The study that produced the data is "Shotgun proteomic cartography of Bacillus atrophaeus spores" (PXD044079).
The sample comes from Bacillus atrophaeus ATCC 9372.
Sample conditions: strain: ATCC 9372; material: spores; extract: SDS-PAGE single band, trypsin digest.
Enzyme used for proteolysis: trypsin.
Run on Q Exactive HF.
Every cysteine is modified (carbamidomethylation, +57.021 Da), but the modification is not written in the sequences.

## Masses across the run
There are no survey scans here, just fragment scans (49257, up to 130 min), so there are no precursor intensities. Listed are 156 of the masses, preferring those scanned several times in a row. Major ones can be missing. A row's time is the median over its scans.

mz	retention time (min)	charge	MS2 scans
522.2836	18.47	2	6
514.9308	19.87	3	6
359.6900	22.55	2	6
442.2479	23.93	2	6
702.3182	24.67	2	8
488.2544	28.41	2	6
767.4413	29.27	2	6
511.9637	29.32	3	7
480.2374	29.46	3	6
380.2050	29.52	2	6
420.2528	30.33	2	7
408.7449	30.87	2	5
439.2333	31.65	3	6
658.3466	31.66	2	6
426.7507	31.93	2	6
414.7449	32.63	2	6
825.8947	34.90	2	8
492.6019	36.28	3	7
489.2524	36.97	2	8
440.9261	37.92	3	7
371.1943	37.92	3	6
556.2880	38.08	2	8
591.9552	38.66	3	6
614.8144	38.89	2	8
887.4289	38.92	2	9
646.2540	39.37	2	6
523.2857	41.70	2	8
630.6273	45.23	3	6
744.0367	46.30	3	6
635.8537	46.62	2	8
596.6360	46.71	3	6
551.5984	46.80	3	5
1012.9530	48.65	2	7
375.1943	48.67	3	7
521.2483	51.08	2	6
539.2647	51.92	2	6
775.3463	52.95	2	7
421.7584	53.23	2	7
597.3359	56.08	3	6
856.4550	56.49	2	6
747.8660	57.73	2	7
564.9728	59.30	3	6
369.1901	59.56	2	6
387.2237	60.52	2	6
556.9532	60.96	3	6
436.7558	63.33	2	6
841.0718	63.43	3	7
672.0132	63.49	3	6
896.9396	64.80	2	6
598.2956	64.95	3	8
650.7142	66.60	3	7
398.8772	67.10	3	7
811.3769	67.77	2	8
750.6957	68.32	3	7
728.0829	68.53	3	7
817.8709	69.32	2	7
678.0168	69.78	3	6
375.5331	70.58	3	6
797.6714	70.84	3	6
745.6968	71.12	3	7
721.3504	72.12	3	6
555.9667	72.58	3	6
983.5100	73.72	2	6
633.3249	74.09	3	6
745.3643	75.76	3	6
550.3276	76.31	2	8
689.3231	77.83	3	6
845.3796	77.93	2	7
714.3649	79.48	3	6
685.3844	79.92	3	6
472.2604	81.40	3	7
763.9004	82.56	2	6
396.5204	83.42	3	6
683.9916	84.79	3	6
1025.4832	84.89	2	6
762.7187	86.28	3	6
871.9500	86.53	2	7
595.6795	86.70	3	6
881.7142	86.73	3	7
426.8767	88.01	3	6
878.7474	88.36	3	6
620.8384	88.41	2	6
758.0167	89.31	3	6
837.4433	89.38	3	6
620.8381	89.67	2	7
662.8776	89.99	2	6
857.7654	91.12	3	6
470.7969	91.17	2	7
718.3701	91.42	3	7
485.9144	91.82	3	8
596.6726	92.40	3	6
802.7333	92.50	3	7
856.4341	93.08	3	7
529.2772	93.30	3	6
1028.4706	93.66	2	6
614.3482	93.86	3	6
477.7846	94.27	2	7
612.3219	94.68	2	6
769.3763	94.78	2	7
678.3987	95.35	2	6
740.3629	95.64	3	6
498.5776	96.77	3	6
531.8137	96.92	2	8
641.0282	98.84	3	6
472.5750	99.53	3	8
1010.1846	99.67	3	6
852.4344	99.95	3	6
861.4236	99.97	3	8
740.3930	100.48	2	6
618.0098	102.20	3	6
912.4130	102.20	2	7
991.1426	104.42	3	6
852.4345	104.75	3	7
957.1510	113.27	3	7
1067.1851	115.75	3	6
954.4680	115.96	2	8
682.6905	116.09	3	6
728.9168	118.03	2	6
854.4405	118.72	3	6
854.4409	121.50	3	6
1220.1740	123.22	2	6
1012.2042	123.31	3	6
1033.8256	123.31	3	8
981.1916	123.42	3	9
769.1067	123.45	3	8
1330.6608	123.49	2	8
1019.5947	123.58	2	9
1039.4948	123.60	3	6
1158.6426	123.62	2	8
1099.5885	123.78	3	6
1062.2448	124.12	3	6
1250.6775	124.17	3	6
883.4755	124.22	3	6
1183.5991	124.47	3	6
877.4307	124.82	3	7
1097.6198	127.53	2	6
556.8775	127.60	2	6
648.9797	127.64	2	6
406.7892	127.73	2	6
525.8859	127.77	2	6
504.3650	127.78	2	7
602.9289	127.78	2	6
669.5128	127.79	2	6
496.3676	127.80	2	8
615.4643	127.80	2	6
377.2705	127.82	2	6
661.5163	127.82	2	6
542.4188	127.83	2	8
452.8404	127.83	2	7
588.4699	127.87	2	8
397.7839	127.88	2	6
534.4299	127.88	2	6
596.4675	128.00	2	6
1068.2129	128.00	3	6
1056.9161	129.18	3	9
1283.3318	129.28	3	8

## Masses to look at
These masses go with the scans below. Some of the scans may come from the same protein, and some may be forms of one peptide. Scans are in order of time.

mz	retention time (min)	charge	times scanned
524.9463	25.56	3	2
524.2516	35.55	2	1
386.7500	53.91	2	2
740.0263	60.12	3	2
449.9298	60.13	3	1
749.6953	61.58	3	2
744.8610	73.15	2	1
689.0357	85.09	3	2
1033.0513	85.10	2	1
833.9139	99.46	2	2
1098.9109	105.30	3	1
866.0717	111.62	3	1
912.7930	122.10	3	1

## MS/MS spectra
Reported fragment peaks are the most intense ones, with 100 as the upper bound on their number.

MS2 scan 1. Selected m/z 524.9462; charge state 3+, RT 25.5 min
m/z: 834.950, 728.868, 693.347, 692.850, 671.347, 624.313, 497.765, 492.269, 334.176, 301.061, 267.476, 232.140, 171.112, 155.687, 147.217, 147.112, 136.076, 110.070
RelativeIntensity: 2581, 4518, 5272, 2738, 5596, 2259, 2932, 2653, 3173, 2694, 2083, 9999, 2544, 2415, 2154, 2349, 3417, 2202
Peptide call: VAYVEPSRRPADGR
Conf.: 90%
Source protein: Glycine--tRNA ligase alpha subunit (glyQ, A0ABM5LYU9)
Fragment ions: {"136.08": "imm. Y", "171.11": "b2", "232.14": "y2", "334.18": "b3", "497.77": "y9-NH3++", "671.35": "y6", "692.85": "y12-H2O++", "693.35": "y12-NH3++", "728.87": "y13-NH3++"}

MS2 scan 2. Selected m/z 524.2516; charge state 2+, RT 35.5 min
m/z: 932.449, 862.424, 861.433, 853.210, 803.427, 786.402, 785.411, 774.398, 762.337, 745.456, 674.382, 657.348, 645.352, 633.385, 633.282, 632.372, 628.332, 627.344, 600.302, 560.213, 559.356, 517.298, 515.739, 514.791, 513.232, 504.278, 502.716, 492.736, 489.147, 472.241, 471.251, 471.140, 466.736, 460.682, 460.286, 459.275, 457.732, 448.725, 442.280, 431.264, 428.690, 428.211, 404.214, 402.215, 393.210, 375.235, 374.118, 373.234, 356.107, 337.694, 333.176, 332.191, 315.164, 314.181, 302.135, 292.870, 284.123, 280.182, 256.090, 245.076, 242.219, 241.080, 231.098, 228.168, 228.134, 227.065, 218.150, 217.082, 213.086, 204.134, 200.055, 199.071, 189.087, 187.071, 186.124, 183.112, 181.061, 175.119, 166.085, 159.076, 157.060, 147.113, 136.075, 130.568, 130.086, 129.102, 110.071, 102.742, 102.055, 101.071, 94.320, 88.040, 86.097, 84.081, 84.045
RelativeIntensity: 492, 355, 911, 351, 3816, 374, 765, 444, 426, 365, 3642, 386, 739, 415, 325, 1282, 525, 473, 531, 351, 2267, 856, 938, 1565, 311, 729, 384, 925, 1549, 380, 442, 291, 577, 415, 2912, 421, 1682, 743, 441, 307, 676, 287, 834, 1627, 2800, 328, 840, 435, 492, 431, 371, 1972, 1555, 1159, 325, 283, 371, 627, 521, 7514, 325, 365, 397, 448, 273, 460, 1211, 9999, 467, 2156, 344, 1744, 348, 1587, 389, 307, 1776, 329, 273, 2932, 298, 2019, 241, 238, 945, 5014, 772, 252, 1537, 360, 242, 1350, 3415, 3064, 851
Peptide call: DASEQLADAK
Conf.: 99%
Source protein: Peptide chain release factor 1 (prfA, A0ABM5M258)
Fragment ions: {"84.05": "imm. E-H2O", "84.08": "imm. K-NH3", "86.10": "imm. L/I", "88.04": "a1", "101.07": "imm. Q", "102.06": "imm. E", "129.10": "y1-H2O", "130.09": "y1-NH3", "147.11": "y1", "159.08": "a2", "187.07": "b2", "218.15": "y2", "256.09": "b3-H2O", "315.16": "y3-H2O", "333.18": "y3", "404.21": "y4", "428.21": "int(QLAD)", "457.73": "y9-H2O++", "466.74": "y9++", "515.74": "p-NH3++", "517.30": "y5", "627.34": "y6-H2O", "628.33": "y6-NH3", "645.35": "y6", "774.40": "y7", "861.43": "y8"}

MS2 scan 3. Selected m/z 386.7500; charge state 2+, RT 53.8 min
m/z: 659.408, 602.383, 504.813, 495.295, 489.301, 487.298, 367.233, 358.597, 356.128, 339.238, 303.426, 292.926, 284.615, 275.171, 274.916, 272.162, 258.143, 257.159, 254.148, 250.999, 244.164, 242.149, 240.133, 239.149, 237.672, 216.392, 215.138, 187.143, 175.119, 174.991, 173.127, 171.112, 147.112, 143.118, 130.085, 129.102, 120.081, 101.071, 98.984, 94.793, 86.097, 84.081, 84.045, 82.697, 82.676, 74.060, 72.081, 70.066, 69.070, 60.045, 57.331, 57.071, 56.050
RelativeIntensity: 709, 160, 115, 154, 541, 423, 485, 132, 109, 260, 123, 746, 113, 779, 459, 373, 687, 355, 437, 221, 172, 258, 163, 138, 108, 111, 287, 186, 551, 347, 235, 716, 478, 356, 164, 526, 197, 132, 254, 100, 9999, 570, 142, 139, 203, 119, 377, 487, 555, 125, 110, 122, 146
Peptide call: IGLTIQK
Conf.: 99%
Source protein: Peptide chain release factor 1 (prfA, A0ABM5M258)
Fragment ions: {"74.06": "imm. T", "84.05": "imm. Q-NH3", "84.08": "imm. K-NH3", "86.10": "imm. L/I", "101.07": "imm. Q", "129.10": "y1-H2O", "130.09": "y1-NH3", "143.12": "a2", "147.11": "y1", "171.11": "b2", "187.14": "int(LT-CO)", "215.14": "int(LT)", "242.15": "int(IQ)", "254.15": "int(GLT-H2O)", "257.16": "y2-H2O", "258.14": "y2-NH3", "272.16": "int(GLT)", "275.17": "y2", "367.23": "b4-H2O", "489.30": "y4", "602.38": "y5", "659.41": "y6"}

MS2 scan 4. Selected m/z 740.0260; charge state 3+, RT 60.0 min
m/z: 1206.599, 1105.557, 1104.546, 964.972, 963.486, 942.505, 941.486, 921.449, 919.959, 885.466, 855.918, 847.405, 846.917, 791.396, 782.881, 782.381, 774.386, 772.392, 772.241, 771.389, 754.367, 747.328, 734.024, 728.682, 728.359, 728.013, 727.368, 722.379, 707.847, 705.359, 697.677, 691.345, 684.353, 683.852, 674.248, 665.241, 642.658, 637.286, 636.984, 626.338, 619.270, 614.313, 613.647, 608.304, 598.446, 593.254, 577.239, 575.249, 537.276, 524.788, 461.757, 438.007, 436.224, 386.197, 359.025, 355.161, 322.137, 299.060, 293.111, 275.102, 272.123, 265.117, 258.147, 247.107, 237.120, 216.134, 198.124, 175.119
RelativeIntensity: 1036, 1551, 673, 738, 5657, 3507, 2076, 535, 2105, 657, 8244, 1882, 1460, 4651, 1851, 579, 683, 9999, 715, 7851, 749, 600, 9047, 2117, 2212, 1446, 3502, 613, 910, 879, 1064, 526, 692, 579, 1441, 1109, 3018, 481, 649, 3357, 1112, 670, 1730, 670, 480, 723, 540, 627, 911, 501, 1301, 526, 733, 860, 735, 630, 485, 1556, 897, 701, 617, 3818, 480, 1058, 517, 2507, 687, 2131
Peptide call: EYSKEQSDISETVEVYRR
Conf.: 99%
Source protein: Peptide chain release factor 1 (prfA, A0ABM5M258)
Fragment ions: {"175.12": "y1", "198.12": "int(SK-H2O)", "216.13": "int(SK)", "258.15": "int(KE)", "265.12": "a2", "275.10": "b2-H2O", "293.11": "b2", "461.76": "y7++", "613.65": "y15+++", "619.27": "b5-H2O", "626.34": "y10++", "637.29": "b5", "642.66": "y16+++", "683.85": "y11++", "684.35": "y11++ iso1", "727.37": "y12++", "734.02": "p-H2O+++", "747.33": "b6-H2O", "782.88": "y13-NH3++", "791.40": "y13++", "846.92": "y14-H2O++", "847.41": "y14-NH3++", "855.92": "y14++", "919.96": "y15++", "963.49": "y16++"}
Probable co-eluting peptide: AAETYGIPHTFNR [z=2] - b3 272.12, y4 537.28, b6 593.25, y6 771.39

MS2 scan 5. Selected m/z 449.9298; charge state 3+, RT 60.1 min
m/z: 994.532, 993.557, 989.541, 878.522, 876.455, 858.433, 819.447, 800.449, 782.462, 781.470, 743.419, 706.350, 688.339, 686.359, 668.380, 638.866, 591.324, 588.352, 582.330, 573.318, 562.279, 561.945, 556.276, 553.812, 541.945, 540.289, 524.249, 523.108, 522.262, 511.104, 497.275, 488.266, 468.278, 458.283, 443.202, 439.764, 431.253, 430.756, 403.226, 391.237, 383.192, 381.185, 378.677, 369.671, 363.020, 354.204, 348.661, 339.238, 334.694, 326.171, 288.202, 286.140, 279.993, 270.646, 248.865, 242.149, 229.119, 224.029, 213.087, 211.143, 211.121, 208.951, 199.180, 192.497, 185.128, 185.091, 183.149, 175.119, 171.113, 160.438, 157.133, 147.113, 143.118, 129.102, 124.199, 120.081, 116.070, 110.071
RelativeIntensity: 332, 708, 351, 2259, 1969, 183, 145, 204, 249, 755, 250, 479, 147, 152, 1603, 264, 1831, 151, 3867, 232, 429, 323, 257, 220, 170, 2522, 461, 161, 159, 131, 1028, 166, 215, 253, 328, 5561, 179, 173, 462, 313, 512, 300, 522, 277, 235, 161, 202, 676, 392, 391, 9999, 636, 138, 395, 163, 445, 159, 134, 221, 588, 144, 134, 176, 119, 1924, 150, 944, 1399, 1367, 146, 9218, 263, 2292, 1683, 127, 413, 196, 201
Peptide call: ALGIDPLKHDIR
Conf.: 99%
Source protein: Glycine--tRNA ligase alpha subunit (glyQ, A0ABM5LYU9)
Fragment ions: {"110.07": "imm. H", "143.12": "int(LG-CO)", "157.13": "a2", "171.11": "int(LG)", "175.12": "y1", "183.15": "int(PL-CO)", "185.09": "int(DP-CO)", "185.13": "b2", "211.14": "int(PL)", "213.09": "int(DP)", "229.12": "int(ID)", "242.15": "b3", "270.65": "y4++", "286.14": "int(GID)", "288.20": "y2", "326.17": "int(IDP)", "334.69": "y5++", "339.24": "int(PLK)", "381.19": "int(KHD)", "383.19": "int(GIDP)", "391.24": "y6++", "403.23": "y3", "430.76": "y7-H2O++", "431.25": "y7-NH3++", "439.76": "y7++", "488.27": "y8-H2O++", "497.28": "y8++", "540.29": "y4", "553.81": "y9++", "573.32": "y10-H2O++", "582.33": "y10++", "591.32": "int(PLKHD)", "638.87": "y11++", "668.38": "y5", "781.47": "y6", "878.52": "y7", "993.56": "y8"}

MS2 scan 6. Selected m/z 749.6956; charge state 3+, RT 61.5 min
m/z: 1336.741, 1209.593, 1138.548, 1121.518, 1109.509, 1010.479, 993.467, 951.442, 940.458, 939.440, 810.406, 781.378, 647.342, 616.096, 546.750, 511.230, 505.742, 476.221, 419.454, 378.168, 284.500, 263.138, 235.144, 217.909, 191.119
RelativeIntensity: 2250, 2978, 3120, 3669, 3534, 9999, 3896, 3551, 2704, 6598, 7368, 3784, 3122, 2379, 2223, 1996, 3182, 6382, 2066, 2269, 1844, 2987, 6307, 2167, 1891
Peptide call: VYDKFQQEAQAEYDQTRK
Conf.: 99%
Source protein: Peptide chain release factor 1 (prfA, A0ABM5M258)
Fragment ions: {"235.14": "a2", "263.14": "b2", "378.17": "b3", "505.74": "y8++", "511.23": "b8-NH3++", "546.75": "b9-NH3++", "647.34": "y5", "781.38": "b6", "810.41": "y6", "939.44": "y7", "993.47": "y8-NH3", "1010.48": "y8", "1109.51": "b9", "1121.52": "y9-NH3", "1138.55": "y9", "1209.59": "y10"}

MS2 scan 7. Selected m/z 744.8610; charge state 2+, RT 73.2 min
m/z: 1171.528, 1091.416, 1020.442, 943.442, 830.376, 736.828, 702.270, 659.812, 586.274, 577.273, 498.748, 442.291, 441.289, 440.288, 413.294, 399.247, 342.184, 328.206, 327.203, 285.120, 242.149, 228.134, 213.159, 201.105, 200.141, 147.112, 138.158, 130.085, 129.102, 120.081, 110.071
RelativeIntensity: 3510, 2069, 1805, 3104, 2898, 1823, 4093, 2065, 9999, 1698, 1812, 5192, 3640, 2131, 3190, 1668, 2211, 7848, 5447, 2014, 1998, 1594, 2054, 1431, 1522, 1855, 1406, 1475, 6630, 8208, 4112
Peptide call: LGFPMLKGEGSSHE
Conf.: 90%
Source protein: Glycine--tRNA ligase alpha subunit (glyQ, A0ABM5LYU9)
Fragment ions: {"110.07": "imm. H", "120.08": "imm. F", "285.12": "y2", "342.18": "int(PML)", "577.27": "y11-H2O++", "586.27": "y11++", "659.81": "y12++", "702.27": "y7", "830.38": "y8", "943.44": "y9", "1171.53": "y11"}

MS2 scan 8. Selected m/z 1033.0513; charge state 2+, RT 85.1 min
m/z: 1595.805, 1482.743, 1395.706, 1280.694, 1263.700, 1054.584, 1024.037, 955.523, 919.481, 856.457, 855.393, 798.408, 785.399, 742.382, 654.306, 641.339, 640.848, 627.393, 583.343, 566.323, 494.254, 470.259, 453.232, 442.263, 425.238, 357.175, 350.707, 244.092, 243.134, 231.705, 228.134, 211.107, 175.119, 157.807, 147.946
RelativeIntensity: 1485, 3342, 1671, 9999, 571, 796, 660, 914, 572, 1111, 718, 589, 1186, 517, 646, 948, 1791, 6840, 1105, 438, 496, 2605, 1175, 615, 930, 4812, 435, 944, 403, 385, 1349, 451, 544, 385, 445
Peptide call: LNELLSDPEVVNDPNKLR
Conf.: 99%
Source protein: Peptide chain release factor 1 (prfA, A0ABM5M258)
Fragment ions: {"175.12": "y1", "211.11": "b2-NH3", "228.13": "b2", "243.13": "int(EL)", "244.09": "int(NE)", "357.18": "b3", "425.24": "int(PEVV)", "442.26": "a4", "453.23": "b4-NH3", "470.26": "b4", "566.32": "b5-NH3", "583.34": "b5", "627.39": "y5", "640.85": "y11++", "654.31": "int(PEVVND)", "785.40": "b7", "798.41": "y14++", "856.46": "y7", "919.48": "y16++", "955.52": "y8", "1024.04": "p-H2O++", "1054.58": "y9", "1280.69": "y11", "1395.71": "y12", "1482.74": "y13", "1595.81": "y14"}

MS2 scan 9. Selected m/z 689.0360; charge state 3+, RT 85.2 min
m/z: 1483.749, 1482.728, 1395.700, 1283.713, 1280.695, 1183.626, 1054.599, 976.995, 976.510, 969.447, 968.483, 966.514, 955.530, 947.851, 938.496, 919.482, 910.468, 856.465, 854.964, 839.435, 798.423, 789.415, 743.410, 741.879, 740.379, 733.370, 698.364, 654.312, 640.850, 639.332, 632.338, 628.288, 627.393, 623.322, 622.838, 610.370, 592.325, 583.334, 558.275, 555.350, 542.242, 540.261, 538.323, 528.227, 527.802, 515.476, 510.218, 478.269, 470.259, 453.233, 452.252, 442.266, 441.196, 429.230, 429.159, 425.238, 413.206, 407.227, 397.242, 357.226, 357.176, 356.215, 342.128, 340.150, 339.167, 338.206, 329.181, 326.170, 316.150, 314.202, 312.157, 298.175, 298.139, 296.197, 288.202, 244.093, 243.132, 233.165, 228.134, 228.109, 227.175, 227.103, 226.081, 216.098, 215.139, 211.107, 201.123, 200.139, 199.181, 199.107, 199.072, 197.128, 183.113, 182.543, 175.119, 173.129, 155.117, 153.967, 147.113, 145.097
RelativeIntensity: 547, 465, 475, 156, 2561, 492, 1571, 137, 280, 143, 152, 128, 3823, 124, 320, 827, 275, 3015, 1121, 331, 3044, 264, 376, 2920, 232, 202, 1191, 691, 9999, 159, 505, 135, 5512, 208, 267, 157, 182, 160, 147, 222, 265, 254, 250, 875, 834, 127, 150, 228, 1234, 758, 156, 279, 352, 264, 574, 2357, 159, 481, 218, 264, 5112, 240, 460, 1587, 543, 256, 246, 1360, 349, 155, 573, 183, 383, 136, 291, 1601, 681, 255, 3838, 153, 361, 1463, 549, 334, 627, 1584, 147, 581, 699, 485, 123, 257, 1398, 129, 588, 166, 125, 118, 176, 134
The same neutral mass as scan 8, at another charge and at about the same time. Shared peaks include that scan's y5, y7, y8, y9, y11, y11++, y14++ and y16++.
Peptide call: LNELLSDPEVVNDPNKLR
Conf.: 99%
Source protein: Peptide chain release factor 1 (prfA, A0ABM5M258)
Fragment ions: {"173.13": "int(LS-CO)", "175.12": "y1", "183.11": "int(LS-H2O)", "199.11": "int(PE-CO)", "199.18": "int(LL-CO)", "200.14": "a2", "201.12": "int(LS)", "211.11": "b2-NH3", "215.14": "int(EL-CO)", "216.10": "int(NE-CO)", "226.08": "int(NE-H2O)", "227.10": "int(PE)", "227.18": "int(LL)", "228.13": "b2", "243.13": "int(EL)", "244.09": "int(NE)", "288.20": "y2", "298.14": "int(LSD-H2O)", "314.20": "y5++", "316.15": "int(LSD)", "326.17": "int(PEV)", "329.18": "a3", "338.21": "int(ELL-H2O)", "339.17": "b3-H2O", "340.15": "b3-NH3", "342.13": "int(DPE)", "356.22": "int(ELL)", "357.18": "b3", "425.24": "int(PEVV)", "429.16": "int(SDPE)", "429.23": "int(LLSD)", "441.20": "int(DPEV)", "442.27": "a4", "452.25": "b4-H2O", "453.23": "b4-NH3", "470.26": "b4", "478.27": "y8++", "527.80": "y9++", "592.33": "y10++", "610.37": "y5-NH3", "627.39": "y5", "632.34": "y11-NH3++", "640.85": "y11++", "654.31": "int(PEVVND)", "698.36": "y12++", "733.37": "y13-NH3++", "741.88": "y13++", "789.42": "y14-H2O++", "798.42": "y14++", "839.44": "y7-NH3", "854.96": "y15++", "856.47": "y7", "919.48": "y16++", "938.50": "y8-NH3", "955.53": "y8", "976.51": "y17++", "1054.60": "y9", "1280.70": "y11"}

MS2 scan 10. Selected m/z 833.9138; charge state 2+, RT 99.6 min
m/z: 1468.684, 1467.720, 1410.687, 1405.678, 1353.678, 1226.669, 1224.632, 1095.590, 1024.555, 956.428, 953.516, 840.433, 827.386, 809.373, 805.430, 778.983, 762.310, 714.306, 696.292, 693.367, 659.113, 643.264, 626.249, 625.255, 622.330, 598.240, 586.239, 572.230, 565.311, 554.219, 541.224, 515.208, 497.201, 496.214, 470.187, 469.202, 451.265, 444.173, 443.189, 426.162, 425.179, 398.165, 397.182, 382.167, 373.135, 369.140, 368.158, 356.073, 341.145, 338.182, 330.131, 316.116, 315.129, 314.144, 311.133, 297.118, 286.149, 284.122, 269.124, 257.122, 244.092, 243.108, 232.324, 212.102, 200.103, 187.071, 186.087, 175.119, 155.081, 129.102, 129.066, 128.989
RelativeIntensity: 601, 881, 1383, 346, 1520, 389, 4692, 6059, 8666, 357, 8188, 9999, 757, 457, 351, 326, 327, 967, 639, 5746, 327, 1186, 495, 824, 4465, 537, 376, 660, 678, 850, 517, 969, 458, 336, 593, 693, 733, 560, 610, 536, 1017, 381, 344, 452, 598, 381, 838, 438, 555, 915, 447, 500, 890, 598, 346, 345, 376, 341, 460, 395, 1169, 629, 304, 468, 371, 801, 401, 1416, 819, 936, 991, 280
Peptide call: GAAGGEEAALFAGNLYR
Conf.: 99%
Source protein: Peptide chain release factor 1 (prfA, A0ABM5M258)
Fragment ions: {"129.07": "b2", "175.12": "y1", "186.09": "int(AGG)", "187.07": "int(GE)", "200.10": "b3", "243.11": "int(AGN)", "244.09": "int(GGE)", "257.12": "b4", "286.15": "a5", "314.14": "b5", "315.13": "int(AGGE)", "330.13": "int(EEA)", "338.18": "y2", "373.14": "int(GGEE)", "425.18": "b6-H2O", "443.19": "b6", "451.27": "y3", "554.22": "b7-H2O", "565.31": "y4", "572.23": "b7", "622.33": "y5", "625.26": "b8-H2O", "643.26": "b8", "693.37": "y6", "696.29": "b9-H2O", "714.31": "b9", "809.37": "b10-H2O", "827.39": "b10", "840.43": "y7", "953.52": "y8", "1024.56": "y9", "1095.59": "y10", "1224.63": "y11", "1353.68": "y12", "1410.69": "y13", "1467.72": "y14"}

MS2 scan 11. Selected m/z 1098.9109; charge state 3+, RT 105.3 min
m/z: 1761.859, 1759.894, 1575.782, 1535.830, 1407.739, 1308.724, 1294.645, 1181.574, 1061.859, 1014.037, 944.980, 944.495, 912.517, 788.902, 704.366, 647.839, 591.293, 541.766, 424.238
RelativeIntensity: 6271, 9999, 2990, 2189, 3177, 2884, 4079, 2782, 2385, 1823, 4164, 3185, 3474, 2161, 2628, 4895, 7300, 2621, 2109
Peptide call: LYQHHQFQVIIKPSPDNIQELYLDSLR
Conf.: 90%
Source protein: Glycine--tRNA ligase alpha subunit (glyQ, A0ABM5LYU9)
Fragment ions: {"541.77": "b8++", "591.29": "b9++", "647.84": "b10++", "704.37": "b11++", "944.50": "y16++", "1181.57": "b9", "1294.65": "b10", "1308.72": "y22++", "1407.74": "b11", "1535.83": "b12", "1575.78": "y13", "1759.89": "y15"}

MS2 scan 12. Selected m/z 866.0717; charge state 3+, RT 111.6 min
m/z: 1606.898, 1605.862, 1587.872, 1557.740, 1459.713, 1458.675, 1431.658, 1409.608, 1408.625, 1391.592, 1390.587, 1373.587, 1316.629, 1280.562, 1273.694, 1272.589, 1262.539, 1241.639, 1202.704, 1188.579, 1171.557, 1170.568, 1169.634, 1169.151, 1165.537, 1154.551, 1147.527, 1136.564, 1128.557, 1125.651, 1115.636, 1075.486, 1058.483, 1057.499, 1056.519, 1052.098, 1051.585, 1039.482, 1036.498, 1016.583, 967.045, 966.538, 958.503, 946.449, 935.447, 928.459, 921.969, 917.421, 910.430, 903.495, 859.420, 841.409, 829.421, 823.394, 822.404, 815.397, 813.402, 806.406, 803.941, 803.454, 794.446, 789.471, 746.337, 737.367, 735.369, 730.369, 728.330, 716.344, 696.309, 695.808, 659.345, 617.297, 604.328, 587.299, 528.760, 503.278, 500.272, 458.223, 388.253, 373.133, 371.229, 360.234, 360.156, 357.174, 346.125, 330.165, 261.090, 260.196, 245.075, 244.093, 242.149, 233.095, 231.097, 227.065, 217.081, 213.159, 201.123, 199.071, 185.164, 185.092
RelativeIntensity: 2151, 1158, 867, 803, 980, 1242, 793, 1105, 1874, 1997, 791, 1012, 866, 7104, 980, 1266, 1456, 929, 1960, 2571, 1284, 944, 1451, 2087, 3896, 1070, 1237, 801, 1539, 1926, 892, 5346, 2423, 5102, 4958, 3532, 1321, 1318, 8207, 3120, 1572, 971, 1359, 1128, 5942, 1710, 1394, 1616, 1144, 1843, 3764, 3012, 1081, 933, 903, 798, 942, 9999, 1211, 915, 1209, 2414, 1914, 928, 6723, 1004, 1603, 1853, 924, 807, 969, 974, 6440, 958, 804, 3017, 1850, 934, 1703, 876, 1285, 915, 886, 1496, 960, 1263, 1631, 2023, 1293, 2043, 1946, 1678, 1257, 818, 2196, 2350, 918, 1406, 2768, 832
Peptide call: EMVKEEISELQDETEAMTDQLK
Conf.: 99%
Source protein: Peptide chain release factor 1 (prfA, A0ABM5M258)
Fragment ions: {"199.07": "int(SE-H2O)", "201.12": "int(IS)", "217.08": "int(SE)", "227.07": "int(DE-H2O)", "231.10": "int(ET)", "233.10": "a2", "242.15": "int(LQ)", "244.09": "int(QD)", "245.08": "int(DE)", "260.20": "y2", "261.09": "b2", "330.17": "int(EIS)", "346.13": "int(DET)", "357.17": "int(LQD)", "360.16": "b3", "371.23": "y3-NH3", "373.13": "int(QDE)", "388.25": "y3", "458.22": "int(SELQ)", "500.27": "int(KEEI)", "503.28": "y4", "587.30": "y5-NH3", "604.33": "y5", "617.30": "b5", "695.81": "y12-H2O++", "696.31": "y12-NH3++", "716.34": "b12++", "728.33": "b6-H2O", "735.37": "y6", "746.34": "b6", "806.41": "y7", "841.41": "b7-H2O", "859.42": "b7", "917.42": "y16-NH3++", "935.45": "y8", "946.45": "b8", "1036.50": "y9", "1075.49": "b9", "1147.53": "y10-H2O", "1165.54": "y10", "1170.57": "b10-H2O", "1171.56": "b10-NH3", "1188.58": "b10", "1262.54": "y11-H2O", "1280.56": "y11", "1316.63": "b11", "1391.59": "y12-NH3", "1408.63": "y12", "1431.66": "b12"}
Probable co-eluting peptide: LVLAEDITALVSVTDPHYSPDGKR [z=3] - b2 213.16, y3 360.23, y6 659.35, y7 822.40, y9 1056.52, y11 1272.59

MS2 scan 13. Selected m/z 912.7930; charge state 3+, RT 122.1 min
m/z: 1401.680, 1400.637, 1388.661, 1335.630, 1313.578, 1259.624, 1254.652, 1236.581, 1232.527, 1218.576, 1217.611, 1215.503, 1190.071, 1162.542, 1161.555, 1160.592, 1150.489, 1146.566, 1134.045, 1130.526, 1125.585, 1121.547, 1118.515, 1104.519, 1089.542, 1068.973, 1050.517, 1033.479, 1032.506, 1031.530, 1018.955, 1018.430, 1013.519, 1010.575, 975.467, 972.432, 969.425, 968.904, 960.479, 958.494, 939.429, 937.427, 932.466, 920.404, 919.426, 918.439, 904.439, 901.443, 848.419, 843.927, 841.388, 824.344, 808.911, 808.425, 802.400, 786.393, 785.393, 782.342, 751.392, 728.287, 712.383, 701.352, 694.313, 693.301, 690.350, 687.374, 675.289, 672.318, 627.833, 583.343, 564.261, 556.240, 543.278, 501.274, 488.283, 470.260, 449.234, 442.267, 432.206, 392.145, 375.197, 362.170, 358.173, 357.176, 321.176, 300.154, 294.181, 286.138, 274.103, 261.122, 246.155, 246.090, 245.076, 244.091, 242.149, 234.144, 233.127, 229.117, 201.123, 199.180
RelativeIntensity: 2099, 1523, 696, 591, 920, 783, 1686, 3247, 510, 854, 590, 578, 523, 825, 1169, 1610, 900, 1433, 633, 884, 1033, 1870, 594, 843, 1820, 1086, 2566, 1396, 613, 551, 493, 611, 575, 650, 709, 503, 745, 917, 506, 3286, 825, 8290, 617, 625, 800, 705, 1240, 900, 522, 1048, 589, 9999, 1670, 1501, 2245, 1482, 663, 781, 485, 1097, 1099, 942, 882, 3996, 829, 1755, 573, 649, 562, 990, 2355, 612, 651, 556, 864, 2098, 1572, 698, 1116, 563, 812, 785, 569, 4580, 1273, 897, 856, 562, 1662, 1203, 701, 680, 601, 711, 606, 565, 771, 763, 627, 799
Peptide call: LDQILEGKLDEFVDALIMEDQSSK
Conf.: 99%
Source protein: Peptide chain release factor 1 (prfA, A0ABM5M258)
Fragment ions: {"201.12": "a2", "229.12": "b2", "234.14": "y2", "242.15": "int(QI)", "244.09": "int(DQ)", "245.08": "int(DE)", "286.14": "int(VDA)", "300.15": "int(LEG)", "321.18": "y3", "357.18": "b3", "362.17": "int(FVD)", "392.15": "int(DEF)", "432.21": "y4-NH3", "442.27": "a4", "449.23": "y4", "470.26": "b4", "564.26": "y5", "583.34": "b5", "627.83": "b11++", "675.29": "y6-H2O", "693.30": "y6", "712.38": "b6", "751.39": "b7-H2O", "824.34": "y7", "843.93": "b15++", "919.43": "y8-H2O", "920.40": "y8-NH3", "937.43": "y8", "975.47": "y17-H2O++", "1010.58": "b9", "1013.52": "b18-H2O++", "1032.51": "y9-H2O", "1033.48": "y9-NH3", "1050.52": "y9", "1104.52": "y10-NH3", "1121.55": "y10", "1134.05": "y20++", "1218.58": "y11-H2O", "1236.58": "y11", "1254.65": "b11", "1335.63": "y12"}

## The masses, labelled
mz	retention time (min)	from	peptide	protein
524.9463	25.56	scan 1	VAYVEPSRRPADGR	glyQ
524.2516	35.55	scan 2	DASEQLADAK	prfA
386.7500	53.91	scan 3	IGLTIQK	prfA
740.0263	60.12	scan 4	EYSKEQSDISETVEVYRR	prfA
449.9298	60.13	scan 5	ALGIDPLKHDIR	glyQ
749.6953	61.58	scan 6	VYDKFQQEAQAEYDQTRK	prfA
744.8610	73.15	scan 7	LGFPMLKGEGSSHE	glyQ
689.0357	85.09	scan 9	LNELLSDPEVVNDPNKLR	prfA
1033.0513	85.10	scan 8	LNELLSDPEVVNDPNKLR	prfA
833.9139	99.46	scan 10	GAAGGEEAALFAGNLYR	prfA
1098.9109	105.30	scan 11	LYQHHQFQVIIKPSPDNIQELYLDSLR	glyQ
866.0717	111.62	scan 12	EMVKEEISELQDETEAMTDQLK	prfA
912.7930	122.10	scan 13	LDQILEGKLDEFVDALIMEDQSSK	prfA

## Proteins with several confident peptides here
- Scans 1, 5, 7 and 11: 4 peptides of Glycine--tRNA ligase alpha subunit (glyQ, A0ABM5LYU9). These scans cover residues 50-63, 71-109 and 282-295 of its 295 residues.
- Scans 2, 3, 4, 6, 8, 9, 10, 12 and 13: 8 peptides of Peptide chain release factor 1 (prfA, A0ABM5M258). These scans cover residues 15-50, 53-62, 75-96, 116-132, 276-293 and 320-350 of its 356 residues.